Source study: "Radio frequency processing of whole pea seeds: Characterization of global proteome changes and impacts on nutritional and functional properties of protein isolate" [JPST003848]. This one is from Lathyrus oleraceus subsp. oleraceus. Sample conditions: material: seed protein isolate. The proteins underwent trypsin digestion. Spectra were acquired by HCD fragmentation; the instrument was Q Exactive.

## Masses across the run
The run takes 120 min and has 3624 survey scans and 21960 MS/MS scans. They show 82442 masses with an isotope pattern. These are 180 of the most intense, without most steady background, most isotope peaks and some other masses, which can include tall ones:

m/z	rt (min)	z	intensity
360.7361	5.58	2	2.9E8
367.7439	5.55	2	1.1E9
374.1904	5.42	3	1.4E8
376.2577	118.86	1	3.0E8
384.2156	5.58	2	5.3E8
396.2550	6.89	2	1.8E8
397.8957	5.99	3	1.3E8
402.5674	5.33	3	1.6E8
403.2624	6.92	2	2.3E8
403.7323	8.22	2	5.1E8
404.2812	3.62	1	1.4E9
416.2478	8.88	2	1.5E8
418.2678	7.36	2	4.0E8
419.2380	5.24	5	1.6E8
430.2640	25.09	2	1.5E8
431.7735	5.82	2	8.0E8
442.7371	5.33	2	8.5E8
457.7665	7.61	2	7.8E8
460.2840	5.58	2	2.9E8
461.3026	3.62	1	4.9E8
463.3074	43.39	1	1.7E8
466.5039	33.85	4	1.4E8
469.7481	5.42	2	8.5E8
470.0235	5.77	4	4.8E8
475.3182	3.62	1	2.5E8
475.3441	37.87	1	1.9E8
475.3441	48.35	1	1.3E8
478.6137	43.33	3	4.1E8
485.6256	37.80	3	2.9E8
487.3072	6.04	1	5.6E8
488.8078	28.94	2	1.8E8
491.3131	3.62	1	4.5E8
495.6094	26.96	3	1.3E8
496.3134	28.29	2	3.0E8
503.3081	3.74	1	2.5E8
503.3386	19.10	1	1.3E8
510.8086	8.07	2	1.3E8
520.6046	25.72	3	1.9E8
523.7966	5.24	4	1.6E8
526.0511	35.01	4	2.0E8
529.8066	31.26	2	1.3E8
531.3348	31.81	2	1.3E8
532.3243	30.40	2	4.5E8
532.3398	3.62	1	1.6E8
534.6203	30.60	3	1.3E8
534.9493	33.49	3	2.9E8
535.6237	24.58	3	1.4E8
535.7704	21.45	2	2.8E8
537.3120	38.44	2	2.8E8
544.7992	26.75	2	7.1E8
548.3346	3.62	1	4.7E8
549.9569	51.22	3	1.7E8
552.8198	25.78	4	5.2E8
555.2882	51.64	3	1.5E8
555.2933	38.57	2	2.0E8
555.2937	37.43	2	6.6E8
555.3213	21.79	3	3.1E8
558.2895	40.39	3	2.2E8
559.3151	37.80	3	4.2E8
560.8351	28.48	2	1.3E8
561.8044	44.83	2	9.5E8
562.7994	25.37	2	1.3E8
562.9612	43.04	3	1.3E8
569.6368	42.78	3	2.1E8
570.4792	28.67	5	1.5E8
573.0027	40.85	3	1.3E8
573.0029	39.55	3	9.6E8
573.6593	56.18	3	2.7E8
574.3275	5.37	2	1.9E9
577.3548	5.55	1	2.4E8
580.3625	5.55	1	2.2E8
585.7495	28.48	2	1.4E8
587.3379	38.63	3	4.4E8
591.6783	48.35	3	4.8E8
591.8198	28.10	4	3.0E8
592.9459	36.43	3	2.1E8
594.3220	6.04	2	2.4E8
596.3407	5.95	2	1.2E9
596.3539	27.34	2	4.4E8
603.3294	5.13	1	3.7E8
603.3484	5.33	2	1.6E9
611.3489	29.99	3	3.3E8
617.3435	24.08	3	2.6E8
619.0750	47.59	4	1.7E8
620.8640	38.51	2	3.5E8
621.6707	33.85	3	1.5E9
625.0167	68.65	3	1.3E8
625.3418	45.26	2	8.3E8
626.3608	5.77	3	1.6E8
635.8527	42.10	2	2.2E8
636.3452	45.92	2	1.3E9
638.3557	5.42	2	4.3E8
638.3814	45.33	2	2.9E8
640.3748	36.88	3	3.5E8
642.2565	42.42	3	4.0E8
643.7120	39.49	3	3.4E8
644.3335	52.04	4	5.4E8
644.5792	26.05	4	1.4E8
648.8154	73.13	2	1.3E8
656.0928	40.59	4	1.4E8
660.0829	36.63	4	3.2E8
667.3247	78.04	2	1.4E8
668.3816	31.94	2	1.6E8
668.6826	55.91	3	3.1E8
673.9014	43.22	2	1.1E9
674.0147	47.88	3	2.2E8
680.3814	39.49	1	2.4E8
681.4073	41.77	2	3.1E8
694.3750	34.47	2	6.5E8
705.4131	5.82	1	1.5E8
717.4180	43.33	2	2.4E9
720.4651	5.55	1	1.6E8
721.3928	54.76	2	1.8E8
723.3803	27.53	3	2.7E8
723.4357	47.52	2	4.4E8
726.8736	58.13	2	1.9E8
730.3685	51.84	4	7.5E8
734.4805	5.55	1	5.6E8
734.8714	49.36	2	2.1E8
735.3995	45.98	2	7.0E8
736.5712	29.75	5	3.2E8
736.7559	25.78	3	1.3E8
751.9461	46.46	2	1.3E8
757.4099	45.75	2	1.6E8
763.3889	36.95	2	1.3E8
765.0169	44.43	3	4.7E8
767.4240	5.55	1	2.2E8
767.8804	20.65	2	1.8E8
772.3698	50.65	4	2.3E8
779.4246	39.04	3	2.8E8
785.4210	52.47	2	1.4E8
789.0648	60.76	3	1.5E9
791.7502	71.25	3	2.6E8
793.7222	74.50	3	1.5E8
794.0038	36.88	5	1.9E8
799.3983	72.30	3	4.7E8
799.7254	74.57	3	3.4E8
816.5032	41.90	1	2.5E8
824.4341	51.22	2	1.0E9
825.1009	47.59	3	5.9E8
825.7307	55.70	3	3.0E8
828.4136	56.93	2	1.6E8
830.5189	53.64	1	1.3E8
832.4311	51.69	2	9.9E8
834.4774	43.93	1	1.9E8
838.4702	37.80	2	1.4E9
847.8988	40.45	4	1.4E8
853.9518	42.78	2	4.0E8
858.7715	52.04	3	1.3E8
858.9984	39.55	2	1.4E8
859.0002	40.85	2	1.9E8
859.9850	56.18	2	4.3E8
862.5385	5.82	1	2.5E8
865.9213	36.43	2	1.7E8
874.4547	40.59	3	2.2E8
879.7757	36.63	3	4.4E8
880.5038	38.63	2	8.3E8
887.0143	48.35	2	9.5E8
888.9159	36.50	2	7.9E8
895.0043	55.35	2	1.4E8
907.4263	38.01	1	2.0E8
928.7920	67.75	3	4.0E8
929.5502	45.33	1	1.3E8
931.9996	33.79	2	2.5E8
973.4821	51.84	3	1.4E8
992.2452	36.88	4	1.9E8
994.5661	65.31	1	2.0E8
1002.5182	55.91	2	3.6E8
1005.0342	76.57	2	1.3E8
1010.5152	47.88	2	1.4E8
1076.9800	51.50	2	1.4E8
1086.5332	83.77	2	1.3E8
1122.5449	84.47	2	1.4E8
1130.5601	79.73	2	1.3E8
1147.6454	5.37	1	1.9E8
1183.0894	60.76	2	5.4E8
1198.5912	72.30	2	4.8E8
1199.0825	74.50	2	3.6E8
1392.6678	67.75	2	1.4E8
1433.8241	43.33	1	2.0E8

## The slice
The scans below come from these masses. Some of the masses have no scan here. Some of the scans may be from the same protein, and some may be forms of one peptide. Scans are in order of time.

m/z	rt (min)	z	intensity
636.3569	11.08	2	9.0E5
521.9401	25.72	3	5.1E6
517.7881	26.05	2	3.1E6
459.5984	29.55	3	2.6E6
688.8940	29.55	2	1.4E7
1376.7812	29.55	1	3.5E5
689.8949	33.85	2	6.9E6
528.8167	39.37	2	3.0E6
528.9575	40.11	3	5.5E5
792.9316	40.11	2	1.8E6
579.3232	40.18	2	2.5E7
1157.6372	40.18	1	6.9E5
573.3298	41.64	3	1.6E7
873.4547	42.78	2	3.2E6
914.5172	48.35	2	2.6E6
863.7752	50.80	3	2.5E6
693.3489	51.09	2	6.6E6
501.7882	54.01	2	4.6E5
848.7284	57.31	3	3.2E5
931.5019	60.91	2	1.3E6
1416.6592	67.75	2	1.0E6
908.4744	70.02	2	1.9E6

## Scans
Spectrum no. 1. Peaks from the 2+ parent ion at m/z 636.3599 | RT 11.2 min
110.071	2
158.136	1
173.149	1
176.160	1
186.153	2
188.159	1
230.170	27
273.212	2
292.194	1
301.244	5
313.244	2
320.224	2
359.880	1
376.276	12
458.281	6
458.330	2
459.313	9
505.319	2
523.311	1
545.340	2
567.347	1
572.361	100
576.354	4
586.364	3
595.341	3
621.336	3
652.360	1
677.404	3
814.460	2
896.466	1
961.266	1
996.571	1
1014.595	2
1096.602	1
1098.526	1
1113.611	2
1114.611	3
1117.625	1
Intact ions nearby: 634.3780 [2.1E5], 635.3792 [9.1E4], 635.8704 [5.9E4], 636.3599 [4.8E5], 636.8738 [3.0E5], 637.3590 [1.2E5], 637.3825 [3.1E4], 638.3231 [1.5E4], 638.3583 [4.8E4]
Sequence: no reliable match

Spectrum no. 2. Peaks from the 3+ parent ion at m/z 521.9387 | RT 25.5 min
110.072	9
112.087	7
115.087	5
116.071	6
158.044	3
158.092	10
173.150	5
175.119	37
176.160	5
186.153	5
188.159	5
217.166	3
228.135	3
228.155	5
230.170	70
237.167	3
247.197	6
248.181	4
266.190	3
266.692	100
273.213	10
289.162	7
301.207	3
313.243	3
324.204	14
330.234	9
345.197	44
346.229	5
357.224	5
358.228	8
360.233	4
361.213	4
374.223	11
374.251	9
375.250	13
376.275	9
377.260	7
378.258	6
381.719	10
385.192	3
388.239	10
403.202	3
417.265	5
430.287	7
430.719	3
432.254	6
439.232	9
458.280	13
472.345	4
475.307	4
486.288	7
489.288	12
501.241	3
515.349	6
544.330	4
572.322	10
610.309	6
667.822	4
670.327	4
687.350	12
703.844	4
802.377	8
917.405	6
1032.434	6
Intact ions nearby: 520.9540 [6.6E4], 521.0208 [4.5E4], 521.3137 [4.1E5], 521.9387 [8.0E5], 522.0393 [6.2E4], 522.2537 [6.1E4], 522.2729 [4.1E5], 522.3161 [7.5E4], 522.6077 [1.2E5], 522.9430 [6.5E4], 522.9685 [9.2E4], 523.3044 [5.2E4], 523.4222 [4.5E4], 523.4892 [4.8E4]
Sequence: [+229.1629]-DLNDDDDK[+229.1629]R
Probability: 99%
Source protein: Low-temperature-induced 65 kDa protein (KIW84_012911, A0A9D5BIT4)
Assigned peaks: y1 (175.119) | y2^2 (266.692) | y3^2 (324.204) | y4^2 (381.719) | y5^2 (439.232) | y8^2 (610.309) | b1 (345.197) | b2 (458.280) | b3 (572.322) | b4 (687.350) | b5 (802.377) | b6 (917.405) | b7 (1032.434) | y1-17 (158.092) | y2-17 (515.349) | y5-17^2 (430.719) | b4-17 (670.327) | a2 (430.287) | a3 (544.330) | internal LN (228.135) | immonium R-17 (112.087) | whole tag (230.170)

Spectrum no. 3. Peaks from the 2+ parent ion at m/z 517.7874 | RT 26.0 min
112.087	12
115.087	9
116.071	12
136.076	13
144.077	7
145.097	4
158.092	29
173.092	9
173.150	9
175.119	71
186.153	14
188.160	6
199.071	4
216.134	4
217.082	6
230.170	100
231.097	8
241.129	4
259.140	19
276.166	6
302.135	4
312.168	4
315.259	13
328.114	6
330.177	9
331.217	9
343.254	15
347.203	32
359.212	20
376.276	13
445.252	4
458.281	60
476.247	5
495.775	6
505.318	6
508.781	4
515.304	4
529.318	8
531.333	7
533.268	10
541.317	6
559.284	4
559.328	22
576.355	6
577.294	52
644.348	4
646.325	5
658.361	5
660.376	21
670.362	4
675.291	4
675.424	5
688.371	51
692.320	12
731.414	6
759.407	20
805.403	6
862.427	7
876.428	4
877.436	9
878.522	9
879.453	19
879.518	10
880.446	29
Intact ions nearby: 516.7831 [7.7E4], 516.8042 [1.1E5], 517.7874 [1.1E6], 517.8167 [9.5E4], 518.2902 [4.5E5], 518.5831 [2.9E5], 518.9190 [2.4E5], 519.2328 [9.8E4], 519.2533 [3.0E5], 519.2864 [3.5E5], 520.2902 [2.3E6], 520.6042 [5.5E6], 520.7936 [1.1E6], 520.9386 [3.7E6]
Sequence: [+229.1629]-LDTEATR
Probability: 99%
Source protein: 4-alpha-glucanotransferase (KIW84_052095, A0A9D5ABI3)
Assigned peaks: y1 (175.119) | y2 (276.166) | y3 (347.203) | y4 (476.247) | y5 (577.294) | y6 (692.320) | b1 (343.254) | b2 (458.281) | b3 (559.328) | b4 (688.371) | b5 (759.407) | y1-17 (158.092) | y2-17 (259.140) | y3-17 (330.177) | y5-18 (559.284) | y6-17 (675.291) | b3-18 (541.317) | b4-18 (670.362) | a1 (315.259) | a3 (531.333) | a4 (660.376) | a5 (731.414) | parent-18^2 (508.781) | internal AT-28 (145.097) | internal AT (173.092) | internal DT-18 (199.071) | internal DT (217.082) | internal TE (231.097) | internal TEA (302.135) | immonium R-17 (112.087) | whole tag (230.170)

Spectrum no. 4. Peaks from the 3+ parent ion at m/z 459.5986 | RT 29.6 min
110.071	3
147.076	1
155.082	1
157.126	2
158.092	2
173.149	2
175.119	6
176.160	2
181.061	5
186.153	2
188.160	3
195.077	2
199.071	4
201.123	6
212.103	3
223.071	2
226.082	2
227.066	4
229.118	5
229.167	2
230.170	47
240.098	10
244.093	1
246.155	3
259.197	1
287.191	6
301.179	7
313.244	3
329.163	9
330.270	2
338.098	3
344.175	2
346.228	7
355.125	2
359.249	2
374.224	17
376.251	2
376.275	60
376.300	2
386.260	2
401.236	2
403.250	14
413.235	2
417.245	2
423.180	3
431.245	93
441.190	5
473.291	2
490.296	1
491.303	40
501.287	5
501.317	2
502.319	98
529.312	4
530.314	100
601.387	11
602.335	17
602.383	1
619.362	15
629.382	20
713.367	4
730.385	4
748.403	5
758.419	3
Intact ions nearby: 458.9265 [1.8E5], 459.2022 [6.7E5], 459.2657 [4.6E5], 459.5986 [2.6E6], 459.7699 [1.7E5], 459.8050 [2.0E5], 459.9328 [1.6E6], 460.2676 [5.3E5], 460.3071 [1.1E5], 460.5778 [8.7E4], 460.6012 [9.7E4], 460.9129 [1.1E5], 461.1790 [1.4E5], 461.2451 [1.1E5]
Sequence: [+229.1629]-GSGVVEQDK[+229.1629]
Probability: 99%
Source protein: Low-temperature-induced 65 kDa protein (KIW84_012911, A0A9D5BIT4)
Assigned peaks: y1 (376.275) | y2 (491.303) | y2^2 (246.155) | y3 (619.362) | y4 (748.403) | b1 (287.191) | b2 (374.224) | b3 (431.245) | b4 (530.314) | b5 (629.382) | b6 (758.419) | y1-17 (359.249) | y2-18 (473.291) | y3-17 (602.335) | y3-18^2 (301.179) | b3-18 (413.235) | a1 (259.197) | a2 (346.228) | a3 (403.250) | a4 (502.319) | a5 (601.387) | internal VE-28 (201.123) | internal VE (229.118) | internal QD (244.093) | whole tag (230.170)

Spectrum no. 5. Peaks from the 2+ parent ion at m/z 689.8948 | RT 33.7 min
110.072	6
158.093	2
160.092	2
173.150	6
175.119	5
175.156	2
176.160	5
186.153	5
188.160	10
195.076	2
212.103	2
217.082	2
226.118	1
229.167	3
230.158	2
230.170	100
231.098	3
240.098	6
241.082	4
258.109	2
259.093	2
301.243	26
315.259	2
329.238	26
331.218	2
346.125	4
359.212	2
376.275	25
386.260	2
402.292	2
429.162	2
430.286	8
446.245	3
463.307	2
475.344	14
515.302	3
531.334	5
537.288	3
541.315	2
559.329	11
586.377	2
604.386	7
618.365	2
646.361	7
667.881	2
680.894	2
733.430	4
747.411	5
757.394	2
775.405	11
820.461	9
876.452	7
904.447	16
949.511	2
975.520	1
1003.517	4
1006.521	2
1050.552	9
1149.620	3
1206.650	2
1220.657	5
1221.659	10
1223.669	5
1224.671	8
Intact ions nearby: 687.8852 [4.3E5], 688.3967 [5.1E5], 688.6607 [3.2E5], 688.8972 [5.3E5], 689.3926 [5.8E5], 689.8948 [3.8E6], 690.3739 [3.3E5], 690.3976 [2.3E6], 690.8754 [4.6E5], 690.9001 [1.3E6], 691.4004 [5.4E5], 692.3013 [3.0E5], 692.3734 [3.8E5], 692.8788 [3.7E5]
Sequence: [+229.1629]-VTESEEVK[+229.1629]
Probability: 99%
Source protein: Low-temperature-induced 65 kDa protein (KIW84_012911, A0A9D5BIT4)
Assigned peaks: y1 (376.275) | y2 (475.344) | y3 (604.386) | y4 (733.430) | y5 (820.461) | y6 (949.511) | y7 (1050.552) | b1 (329.238) | b2 (430.286) | b3 (559.329) | b4 (646.361) | b5 (775.405) | b6 (904.447) | b7 (1003.517) | y3-18 (586.377) | b3-18 (541.315) | b5-18 (757.394) | a1 (301.243) | a2 (402.292) | a3 (531.334) | a4 (618.365) | a5 (747.411) | a6 (876.452) | a7 (975.520) | parent-18^2 (680.894) | internal ES (217.082) | internal TE (231.098) | internal EE-18 (241.082) | internal EE (259.093) | internal ESE (346.125) | whole tag (230.170)

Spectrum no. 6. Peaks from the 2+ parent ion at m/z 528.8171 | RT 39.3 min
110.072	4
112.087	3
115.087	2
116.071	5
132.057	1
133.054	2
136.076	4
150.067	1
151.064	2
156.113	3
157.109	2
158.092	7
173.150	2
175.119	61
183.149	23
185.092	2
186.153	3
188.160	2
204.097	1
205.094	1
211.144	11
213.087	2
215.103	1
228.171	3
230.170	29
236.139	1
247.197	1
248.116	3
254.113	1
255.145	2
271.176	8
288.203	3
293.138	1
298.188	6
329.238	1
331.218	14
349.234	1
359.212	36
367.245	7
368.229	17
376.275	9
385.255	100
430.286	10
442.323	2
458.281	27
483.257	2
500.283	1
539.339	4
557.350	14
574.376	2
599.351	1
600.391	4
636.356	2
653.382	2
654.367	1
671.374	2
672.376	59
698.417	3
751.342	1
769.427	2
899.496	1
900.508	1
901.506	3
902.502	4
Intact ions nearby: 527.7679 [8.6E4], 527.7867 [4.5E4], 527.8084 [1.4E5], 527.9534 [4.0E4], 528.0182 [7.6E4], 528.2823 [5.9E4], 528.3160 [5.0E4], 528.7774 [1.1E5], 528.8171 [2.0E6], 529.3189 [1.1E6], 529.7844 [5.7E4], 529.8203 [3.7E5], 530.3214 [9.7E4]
Sequence: [+229.1629]-EVVDPIR
Probability: 99%
Source protein: Fe2OG dioxygenase domain-containing protein (KIW84_072556, A0A9D4VLA9)
Assigned peaks: y1 (175.119) | y2 (288.203) | y3 (385.255) | y4 (500.283) | y5 (599.351) | y6 (698.417) | b1 (359.212) | b2 (458.281) | b3 (557.350) | b4 (672.376) | b5 (769.427) | y1-18 (157.109) | y1-17 (158.092) | y2-17 (271.176) | y3-18 (367.245) | y3-17 (368.229) | y4-17 (483.257) | b3-18 (539.339) | b4-18 (654.367) | a1 (331.218) | a2 (430.286) | internal PI-28 (183.149) | internal DP-28 (185.092) | internal PI (211.144) | internal DP (213.087) | internal VD (215.103) | immonium R-17 (112.087) | whole tag (230.170)

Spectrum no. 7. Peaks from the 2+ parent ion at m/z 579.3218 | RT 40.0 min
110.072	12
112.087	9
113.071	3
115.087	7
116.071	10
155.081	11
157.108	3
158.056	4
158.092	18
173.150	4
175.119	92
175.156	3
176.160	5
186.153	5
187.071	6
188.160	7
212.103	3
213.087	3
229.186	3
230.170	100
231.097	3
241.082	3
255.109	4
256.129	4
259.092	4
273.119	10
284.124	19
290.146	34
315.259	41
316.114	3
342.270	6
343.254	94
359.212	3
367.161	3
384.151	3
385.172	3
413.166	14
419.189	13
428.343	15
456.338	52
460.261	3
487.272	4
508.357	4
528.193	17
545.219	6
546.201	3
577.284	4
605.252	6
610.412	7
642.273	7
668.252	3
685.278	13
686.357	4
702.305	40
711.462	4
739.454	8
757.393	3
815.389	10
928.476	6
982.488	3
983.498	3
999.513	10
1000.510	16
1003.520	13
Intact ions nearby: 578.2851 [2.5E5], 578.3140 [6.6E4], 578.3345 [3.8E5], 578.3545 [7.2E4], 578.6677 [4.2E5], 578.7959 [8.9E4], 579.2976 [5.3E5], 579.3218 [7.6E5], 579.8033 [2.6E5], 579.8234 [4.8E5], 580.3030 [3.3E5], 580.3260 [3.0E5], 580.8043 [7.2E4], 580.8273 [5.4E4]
Sequence: [+229.1629]-LIPGEEDR
Probability: 99%
Source protein: Low-temperature-induced 65 kDa protein (KIW84_012911, A0A9D5BIT4)
Assigned peaks: y1 (175.119) | y2 (290.146) | y3 (419.189) | y5 (605.252) | y6 (702.305) | y7 (815.389) | b1 (343.254) | b2 (456.338) | b4 (610.412) | b5 (739.454) | y1-18 (157.108) | y1-17 (158.092) | y2-17 (273.119) | y6-17 (685.278) | a1 (315.259) | a2 (428.343) | a5 (711.462) | internal PG (155.081) | internal GE (187.071) | internal EE-28 (231.097) | internal EE-18 (241.082) | internal EE (259.092) | internal PGE (284.124) | internal GEE (316.114) | internal PGEE (413.166) | internal PGEED (528.193) | immonium R-17 (112.087) | whole tag (230.170)

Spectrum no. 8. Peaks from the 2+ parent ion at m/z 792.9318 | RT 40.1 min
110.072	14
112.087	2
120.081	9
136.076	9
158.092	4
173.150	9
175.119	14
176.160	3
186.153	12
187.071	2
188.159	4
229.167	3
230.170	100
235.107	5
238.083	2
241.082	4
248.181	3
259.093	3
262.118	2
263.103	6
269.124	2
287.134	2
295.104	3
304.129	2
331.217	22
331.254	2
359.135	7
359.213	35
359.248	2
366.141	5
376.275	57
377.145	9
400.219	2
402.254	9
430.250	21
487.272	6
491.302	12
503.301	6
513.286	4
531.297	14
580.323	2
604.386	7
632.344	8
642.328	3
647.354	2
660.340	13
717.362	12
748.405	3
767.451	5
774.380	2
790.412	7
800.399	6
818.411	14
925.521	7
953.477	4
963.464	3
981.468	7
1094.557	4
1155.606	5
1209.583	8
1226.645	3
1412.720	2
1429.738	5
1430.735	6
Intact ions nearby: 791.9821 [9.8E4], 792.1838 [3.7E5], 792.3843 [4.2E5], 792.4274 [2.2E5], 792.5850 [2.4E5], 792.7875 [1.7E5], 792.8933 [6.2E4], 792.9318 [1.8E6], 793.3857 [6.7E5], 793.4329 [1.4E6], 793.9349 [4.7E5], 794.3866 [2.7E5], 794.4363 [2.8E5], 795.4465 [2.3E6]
Sequence: [+229.1629]-EATEGTYIDK[+229.1629]
Probability: 99%
Source protein: Small ribosomal subunit protein uS17 (KIW84_041186, A0A9D4X9J8)
Assigned peaks: y1 (376.275) | y2 (491.302) | y3 (604.386) | y4 (767.451) | y6 (925.521) | y8 (1155.606) | y9 (1226.645) | b1 (359.213) | b2 (430.250) | b3 (531.297) | b4 (660.340) | b5 (717.362) | b6 (818.411) | b7 (981.468) | b8 (1094.557) | b9 (1209.583) | y1-17 (359.248) | b3-18 (513.286) | b4-18 (642.328) | b6-18 (800.399) | b7-18 (963.464) | a1 (331.217) | a2 (402.254) | a3 (503.301) | a4 (632.344) | a6 (790.412) | a7 (953.477) | internal EG (187.071) | immonium Y (136.076) | whole tag (230.170)

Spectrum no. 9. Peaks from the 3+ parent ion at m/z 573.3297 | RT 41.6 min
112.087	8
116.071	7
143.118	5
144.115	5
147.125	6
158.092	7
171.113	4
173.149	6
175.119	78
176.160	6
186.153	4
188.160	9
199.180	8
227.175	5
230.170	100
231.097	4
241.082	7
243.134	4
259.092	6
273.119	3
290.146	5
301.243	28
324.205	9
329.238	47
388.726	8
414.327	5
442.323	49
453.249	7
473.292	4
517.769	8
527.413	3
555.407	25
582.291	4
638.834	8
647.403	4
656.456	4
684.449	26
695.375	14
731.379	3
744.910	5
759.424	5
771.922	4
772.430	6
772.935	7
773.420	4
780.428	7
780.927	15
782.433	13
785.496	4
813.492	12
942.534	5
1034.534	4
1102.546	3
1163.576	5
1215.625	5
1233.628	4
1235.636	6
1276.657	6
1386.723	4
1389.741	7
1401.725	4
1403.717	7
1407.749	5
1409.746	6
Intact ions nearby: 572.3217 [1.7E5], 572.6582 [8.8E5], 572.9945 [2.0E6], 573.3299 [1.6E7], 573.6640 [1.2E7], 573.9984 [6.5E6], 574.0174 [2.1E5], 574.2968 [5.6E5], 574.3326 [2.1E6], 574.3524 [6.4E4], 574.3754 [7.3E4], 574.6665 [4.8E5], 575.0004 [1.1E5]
Sequence: [+229.1629]-VLLEVNDNTDK[+229.1629]
Probability: 30%
Also possible: something unlisted (prob. 70%)
Source protein: Uncharacterized protein (KIW84_063892, A0A9D5A7W8), if the peptide is right
Assigned peaks: y7 (1034.534) | y7^2 (517.769) | y8 (1163.576) | y8^2 (582.291) | y9 (1276.657) | y9^2 (638.834) | y10 (1389.741) | y10^2 (695.375) | b1 (329.238) | b2 (442.323) | b3 (555.407) | b4 (684.449) | y2-18 (473.292) | a1 (301.243) | a2 (414.327) | a3 (527.413) | a4 (656.456) | whole tag (230.170)

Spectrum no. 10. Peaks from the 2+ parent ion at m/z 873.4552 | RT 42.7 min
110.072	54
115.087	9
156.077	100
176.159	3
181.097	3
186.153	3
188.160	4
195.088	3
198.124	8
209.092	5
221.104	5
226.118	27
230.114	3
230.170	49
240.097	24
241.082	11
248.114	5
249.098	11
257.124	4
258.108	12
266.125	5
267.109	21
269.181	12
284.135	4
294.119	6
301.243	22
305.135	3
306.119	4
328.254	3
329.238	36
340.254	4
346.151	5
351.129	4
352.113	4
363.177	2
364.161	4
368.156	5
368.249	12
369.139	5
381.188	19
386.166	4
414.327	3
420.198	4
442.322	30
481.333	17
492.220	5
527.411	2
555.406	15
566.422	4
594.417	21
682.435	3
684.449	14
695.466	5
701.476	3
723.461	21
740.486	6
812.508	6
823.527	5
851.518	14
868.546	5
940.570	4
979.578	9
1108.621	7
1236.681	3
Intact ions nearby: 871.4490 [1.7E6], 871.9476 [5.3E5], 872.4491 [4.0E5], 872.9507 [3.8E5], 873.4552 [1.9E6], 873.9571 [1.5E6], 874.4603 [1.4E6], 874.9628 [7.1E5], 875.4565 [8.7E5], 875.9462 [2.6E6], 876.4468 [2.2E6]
Sequence: no confident match

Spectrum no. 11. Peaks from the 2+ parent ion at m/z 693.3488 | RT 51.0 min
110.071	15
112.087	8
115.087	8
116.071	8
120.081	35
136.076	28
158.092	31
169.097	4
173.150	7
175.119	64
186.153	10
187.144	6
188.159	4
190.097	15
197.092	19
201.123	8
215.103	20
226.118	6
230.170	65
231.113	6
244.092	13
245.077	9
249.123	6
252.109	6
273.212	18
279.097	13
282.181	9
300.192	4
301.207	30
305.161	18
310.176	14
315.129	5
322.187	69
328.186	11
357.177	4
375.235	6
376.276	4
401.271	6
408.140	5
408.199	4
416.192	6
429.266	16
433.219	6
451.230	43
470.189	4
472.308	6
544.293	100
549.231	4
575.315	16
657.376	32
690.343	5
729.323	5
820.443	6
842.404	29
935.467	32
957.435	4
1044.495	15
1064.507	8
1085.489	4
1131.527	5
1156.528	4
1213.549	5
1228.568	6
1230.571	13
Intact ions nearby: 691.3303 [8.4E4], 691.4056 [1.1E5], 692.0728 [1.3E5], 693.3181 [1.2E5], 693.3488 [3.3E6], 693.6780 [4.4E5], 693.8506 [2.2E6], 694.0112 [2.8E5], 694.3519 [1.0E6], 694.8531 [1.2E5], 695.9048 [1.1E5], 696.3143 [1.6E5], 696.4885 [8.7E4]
Sequence: [+229.1629]-AQDIYDEFR
Probability: 99%
Source protein: 4-alpha-glucanotransferase (KIW84_052095, A0A9D5ABI3)
Assigned peaks: y1 (175.119) | y2 (322.187) | y3 (451.230) | y5 (729.323) | y6 (842.404) | y7 (957.435) | y8 (1085.489) | b1 (301.207) | b2 (429.266) | b3 (544.293) | b4 (657.376) | b5 (820.443) | b6 (935.467) | b7 (1064.507) | y1-17 (158.092) | y2-17 (305.161) | y3-18 (433.219) | y4-17 (549.231) | a1 (273.212) | a2 (401.271) | internal QD (244.092) | internal DE (245.077) | internal YD (279.097) | internal QDI (357.177) | internal YDE (408.140) | immonium R-17 (112.087) | immonium F (120.081) | immonium Y (136.076) | whole tag (230.170)

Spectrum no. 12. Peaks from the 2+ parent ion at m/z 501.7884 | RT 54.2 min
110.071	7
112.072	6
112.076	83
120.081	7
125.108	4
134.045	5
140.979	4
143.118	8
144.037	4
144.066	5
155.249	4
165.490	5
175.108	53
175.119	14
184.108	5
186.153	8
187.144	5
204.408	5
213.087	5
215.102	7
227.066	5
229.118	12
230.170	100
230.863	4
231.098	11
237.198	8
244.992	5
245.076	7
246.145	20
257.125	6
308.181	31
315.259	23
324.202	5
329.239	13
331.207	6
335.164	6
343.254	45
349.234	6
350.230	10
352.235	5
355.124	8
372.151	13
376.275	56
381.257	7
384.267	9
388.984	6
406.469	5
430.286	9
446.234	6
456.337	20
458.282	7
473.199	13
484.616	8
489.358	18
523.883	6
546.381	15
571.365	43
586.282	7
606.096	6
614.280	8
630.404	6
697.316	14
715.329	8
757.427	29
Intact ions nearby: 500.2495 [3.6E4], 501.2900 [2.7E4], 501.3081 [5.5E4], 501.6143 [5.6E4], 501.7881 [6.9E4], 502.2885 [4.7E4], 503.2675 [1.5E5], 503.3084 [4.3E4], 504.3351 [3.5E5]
Sequence: no peptide assigned

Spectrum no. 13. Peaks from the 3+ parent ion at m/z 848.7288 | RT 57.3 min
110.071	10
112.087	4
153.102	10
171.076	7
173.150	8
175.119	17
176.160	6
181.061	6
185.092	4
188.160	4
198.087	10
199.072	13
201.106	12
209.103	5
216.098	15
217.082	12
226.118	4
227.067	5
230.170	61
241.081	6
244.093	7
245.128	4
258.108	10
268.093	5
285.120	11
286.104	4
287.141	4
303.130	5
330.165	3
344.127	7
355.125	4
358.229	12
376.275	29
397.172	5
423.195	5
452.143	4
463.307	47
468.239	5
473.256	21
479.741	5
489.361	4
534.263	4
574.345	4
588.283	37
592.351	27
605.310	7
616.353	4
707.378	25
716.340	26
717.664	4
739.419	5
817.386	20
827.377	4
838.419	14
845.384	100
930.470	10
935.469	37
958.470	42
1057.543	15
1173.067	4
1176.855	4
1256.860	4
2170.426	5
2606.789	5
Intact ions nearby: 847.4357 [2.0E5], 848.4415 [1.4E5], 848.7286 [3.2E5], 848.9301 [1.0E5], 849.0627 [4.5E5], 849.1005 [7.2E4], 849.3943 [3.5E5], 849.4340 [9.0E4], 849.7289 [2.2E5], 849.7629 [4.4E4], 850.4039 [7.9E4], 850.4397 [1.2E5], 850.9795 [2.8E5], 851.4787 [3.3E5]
Sequence: [+229.1629]-QDDQELVSQSC[+45.9877]TPMDESK[+229.1629]
Probability: 90%
Source protein: Regulatory particle non-ATPase (KIW84_070623, A0A9D4ZTU3)
Assigned peaks: y1 (376.275) | y2 (463.307) | y3 (592.351) | y4 (707.378) | y5 (838.419) | y6 (935.469) | y6^2 (468.239) | b1 (358.229) | b2 (473.256) | b3 (588.283) | b4 (716.340) | b5 (845.384) | b6 (958.470) | b7 (1057.543) | y3-18 (574.345) | b5-18 (827.377) | a5 (817.386) | a6 (930.470) | internal SQ-18 (198.087) | internal ES-18 (199.072) | internal SQ (216.098) | internal ES (217.082) | internal DQ (244.093) | internal QE (258.108) | internal SQS-18 (285.120) | internal SQS (303.130) | internal PMD (344.127) | whole tag (230.170)

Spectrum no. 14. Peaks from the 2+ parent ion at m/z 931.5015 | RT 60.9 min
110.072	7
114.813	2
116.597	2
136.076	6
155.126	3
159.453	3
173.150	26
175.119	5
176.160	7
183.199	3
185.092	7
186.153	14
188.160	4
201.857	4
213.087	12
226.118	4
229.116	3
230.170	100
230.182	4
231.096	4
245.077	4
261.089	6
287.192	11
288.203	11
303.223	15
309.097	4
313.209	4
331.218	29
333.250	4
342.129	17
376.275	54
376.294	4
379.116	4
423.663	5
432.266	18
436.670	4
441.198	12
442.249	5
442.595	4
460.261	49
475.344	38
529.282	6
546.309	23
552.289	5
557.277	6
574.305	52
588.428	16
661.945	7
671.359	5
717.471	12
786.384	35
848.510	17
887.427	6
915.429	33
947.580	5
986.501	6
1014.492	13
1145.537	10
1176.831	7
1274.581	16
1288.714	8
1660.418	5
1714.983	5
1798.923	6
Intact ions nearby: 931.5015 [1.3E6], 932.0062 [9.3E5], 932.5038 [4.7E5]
Sequence: [+229.1629]-TENPDEVMEIVK[+229.1629]
Probability: 99%
Source protein: Eukaryotic translation initiation factor 3 subunit M (KIW84_011694, A0A9D5BFP1)
Assigned peaks: y1 (376.275) | y2 (475.344) | y3 (588.428) | y4 (717.471) | y5 (848.510) | y6 (947.580) | y9 (1288.714) | b1 (331.218) | b2 (460.261) | b3 (574.305) | b4 (671.359) | b5 (786.384) | b6 (915.429) | b7 (1014.492) | b8 (1145.537) | b9 (1274.581) | b2-18 (442.249) | b3-17 (557.277) | a1 (303.223) | a2 (432.266) | a3 (546.309) | a6 (887.427) | a7 (986.501) | internal PD-28 (185.092) | internal PD (213.087) | internal EV (229.116) | internal DE (245.077) | internal ME (261.089) | internal PDE (342.129) | internal PDEV (441.198) | whole tag (230.170)

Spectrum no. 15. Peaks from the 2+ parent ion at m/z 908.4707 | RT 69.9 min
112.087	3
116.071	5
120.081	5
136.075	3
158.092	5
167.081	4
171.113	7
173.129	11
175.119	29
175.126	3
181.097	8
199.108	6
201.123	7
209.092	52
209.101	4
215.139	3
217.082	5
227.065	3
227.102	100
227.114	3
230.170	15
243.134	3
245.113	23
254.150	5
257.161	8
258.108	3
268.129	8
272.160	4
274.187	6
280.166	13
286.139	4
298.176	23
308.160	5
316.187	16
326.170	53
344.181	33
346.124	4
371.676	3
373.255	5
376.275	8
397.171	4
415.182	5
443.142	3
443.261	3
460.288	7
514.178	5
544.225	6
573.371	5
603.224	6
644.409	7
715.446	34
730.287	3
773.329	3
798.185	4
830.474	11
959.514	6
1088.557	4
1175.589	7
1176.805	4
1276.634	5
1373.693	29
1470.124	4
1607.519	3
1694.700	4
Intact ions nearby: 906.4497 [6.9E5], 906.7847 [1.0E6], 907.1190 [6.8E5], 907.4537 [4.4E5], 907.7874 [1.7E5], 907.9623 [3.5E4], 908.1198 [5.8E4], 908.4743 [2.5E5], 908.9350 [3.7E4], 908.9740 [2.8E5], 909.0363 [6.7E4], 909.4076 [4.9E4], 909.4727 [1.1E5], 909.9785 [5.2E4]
Sequence: [+42.0106]-TTVVPTSEEDAALSVVR
Probability: 99%
Source protein: Eukaryotic translation initiation factor 3 subunit M (KIW84_011694, A0A9D5BFP1)
Assigned peaks: y1 (175.119) | y2 (274.187) | y3 (373.255) | y4 (460.288) | y5 (573.371) | y6 (644.409) | y7 (715.446) | y8 (830.474) | y9 (959.514) | y10 (1088.557) | y11 (1175.589) | y12 (1276.634) | y13 (1373.693) | b2 (245.113) | b3 (344.181) | y1-17 (158.092) | y2-17 (257.161) | y4-17 (443.261) | b2-18 (227.102) | b3-18 (326.170) | a1 (116.071) | a3 (316.187) | internal PT-28 (171.113) | internal TV-28 (173.129) | internal PT-18 (181.097) | internal PT (199.108) | internal TV (201.123) | internal SE (217.082) | internal ALS-18 (254.150) | internal DAA (258.108) | internal PTS-18 (268.129) | internal ALS (272.160) | internal VPT-18 (280.166) | internal PTS (286.139) | internal VPT (298.176) | internal SEE (346.124) | internal PTSE (415.182) | internal PTSEE (544.225) | immonium R-17 (112.087)

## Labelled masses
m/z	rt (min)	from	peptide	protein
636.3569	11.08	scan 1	no label	-
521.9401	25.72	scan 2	[+229.1629]-DLNDDDDK[+229.1629]R	Low-temperature-induced 65 kDa protein (A0A9D5BIT4)
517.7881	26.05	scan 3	[+229.1629]-LDTEATR	4-alpha-glucanotransferase (A0A9D5ABI3)
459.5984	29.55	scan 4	[+229.1629]-GSGVVEQDK[+229.1629]	Low-temperature-induced 65 kDa protein (A0A9D5BIT4)
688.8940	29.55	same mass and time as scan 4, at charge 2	[+229.1629]-GSGVVEQDK[+229.1629]	Low-temperature-induced 65 kDa protein (A0A9D5BIT4)
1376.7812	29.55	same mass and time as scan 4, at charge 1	[+229.1629]-GSGVVEQDK[+229.1629]	Low-temperature-induced 65 kDa protein (A0A9D5BIT4)
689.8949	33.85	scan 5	[+229.1629]-VTESEEVK[+229.1629]	Low-temperature-induced 65 kDa protein (A0A9D5BIT4)
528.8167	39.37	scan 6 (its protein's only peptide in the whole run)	[+229.1629]-EVVDPIR	Fe2OG dioxygenase domain-containing protein (A0A9D4VLA9) (rests on one peptide)
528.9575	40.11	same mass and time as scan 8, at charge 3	[+229.1629]-EATEGTYIDK[+229.1629]	Small ribosomal subunit protein uS17 (A0A9D4X9J8)
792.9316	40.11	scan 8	[+229.1629]-EATEGTYIDK[+229.1629]	Small ribosomal subunit protein uS17 (A0A9D4X9J8)
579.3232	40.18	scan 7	[+229.1629]-LIPGEEDR	Low-temperature-induced 65 kDa protein (A0A9D5BIT4)
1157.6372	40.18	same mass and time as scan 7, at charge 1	[+229.1629]-LIPGEEDR	Low-temperature-induced 65 kDa protein (A0A9D5BIT4)
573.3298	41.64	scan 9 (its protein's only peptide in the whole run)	[+229.1629]-VLLEVNDNTDK[+229.1629] (only a guess)	Uncharacterized protein (A0A9D5A7W8), if the peptide is right (rests on one peptide)
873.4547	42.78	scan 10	no label	-
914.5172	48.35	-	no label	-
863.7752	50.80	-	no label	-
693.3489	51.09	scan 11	[+229.1629]-AQDIYDEFR	4-alpha-glucanotransferase (A0A9D5ABI3)
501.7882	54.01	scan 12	no label	-
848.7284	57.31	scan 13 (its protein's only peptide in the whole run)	[+229.1629]-QDDQELVSQSC[+45.9877]TPMDESK[+229.1629]	Regulatory particle non-ATPase (A0A9D4ZTU3) (rests on one peptide)
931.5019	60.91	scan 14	[+229.1629]-TENPDEVMEIVK[+229.1629]	Eukaryotic translation initiation factor 3 subunit M (A0A9D5BFP1)
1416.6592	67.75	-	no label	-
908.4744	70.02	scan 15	[+42.0106]-TTVVPTSEEDAALSVVR	Eukaryotic translation initiation factor 3 subunit M (A0A9D5BFP1)

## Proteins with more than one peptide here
- Scans 2, 4, 5 and 7: 4 peptides of Low-temperature-induced 65 kDa protein (KIW84_012911, A0A9D5BIT4). These scans cover residues 888-896, 908-915, 936-944 and 977-984 of its 1036 residues.
- Scans 3 and 11: 2 peptides of 4-alpha-glucanotransferase (KIW84_052095, A0A9D5ABI3). These scans cover residues 359-367 and 555-561 of its 572 residues.
- Scans 14 and 15: 2 peptides of Eukaryotic translation initiation factor 3 subunit M (KIW84_011694, A0A9D5BFP1). These scans cover residues 2-18 and 90-101 of its 410 residues.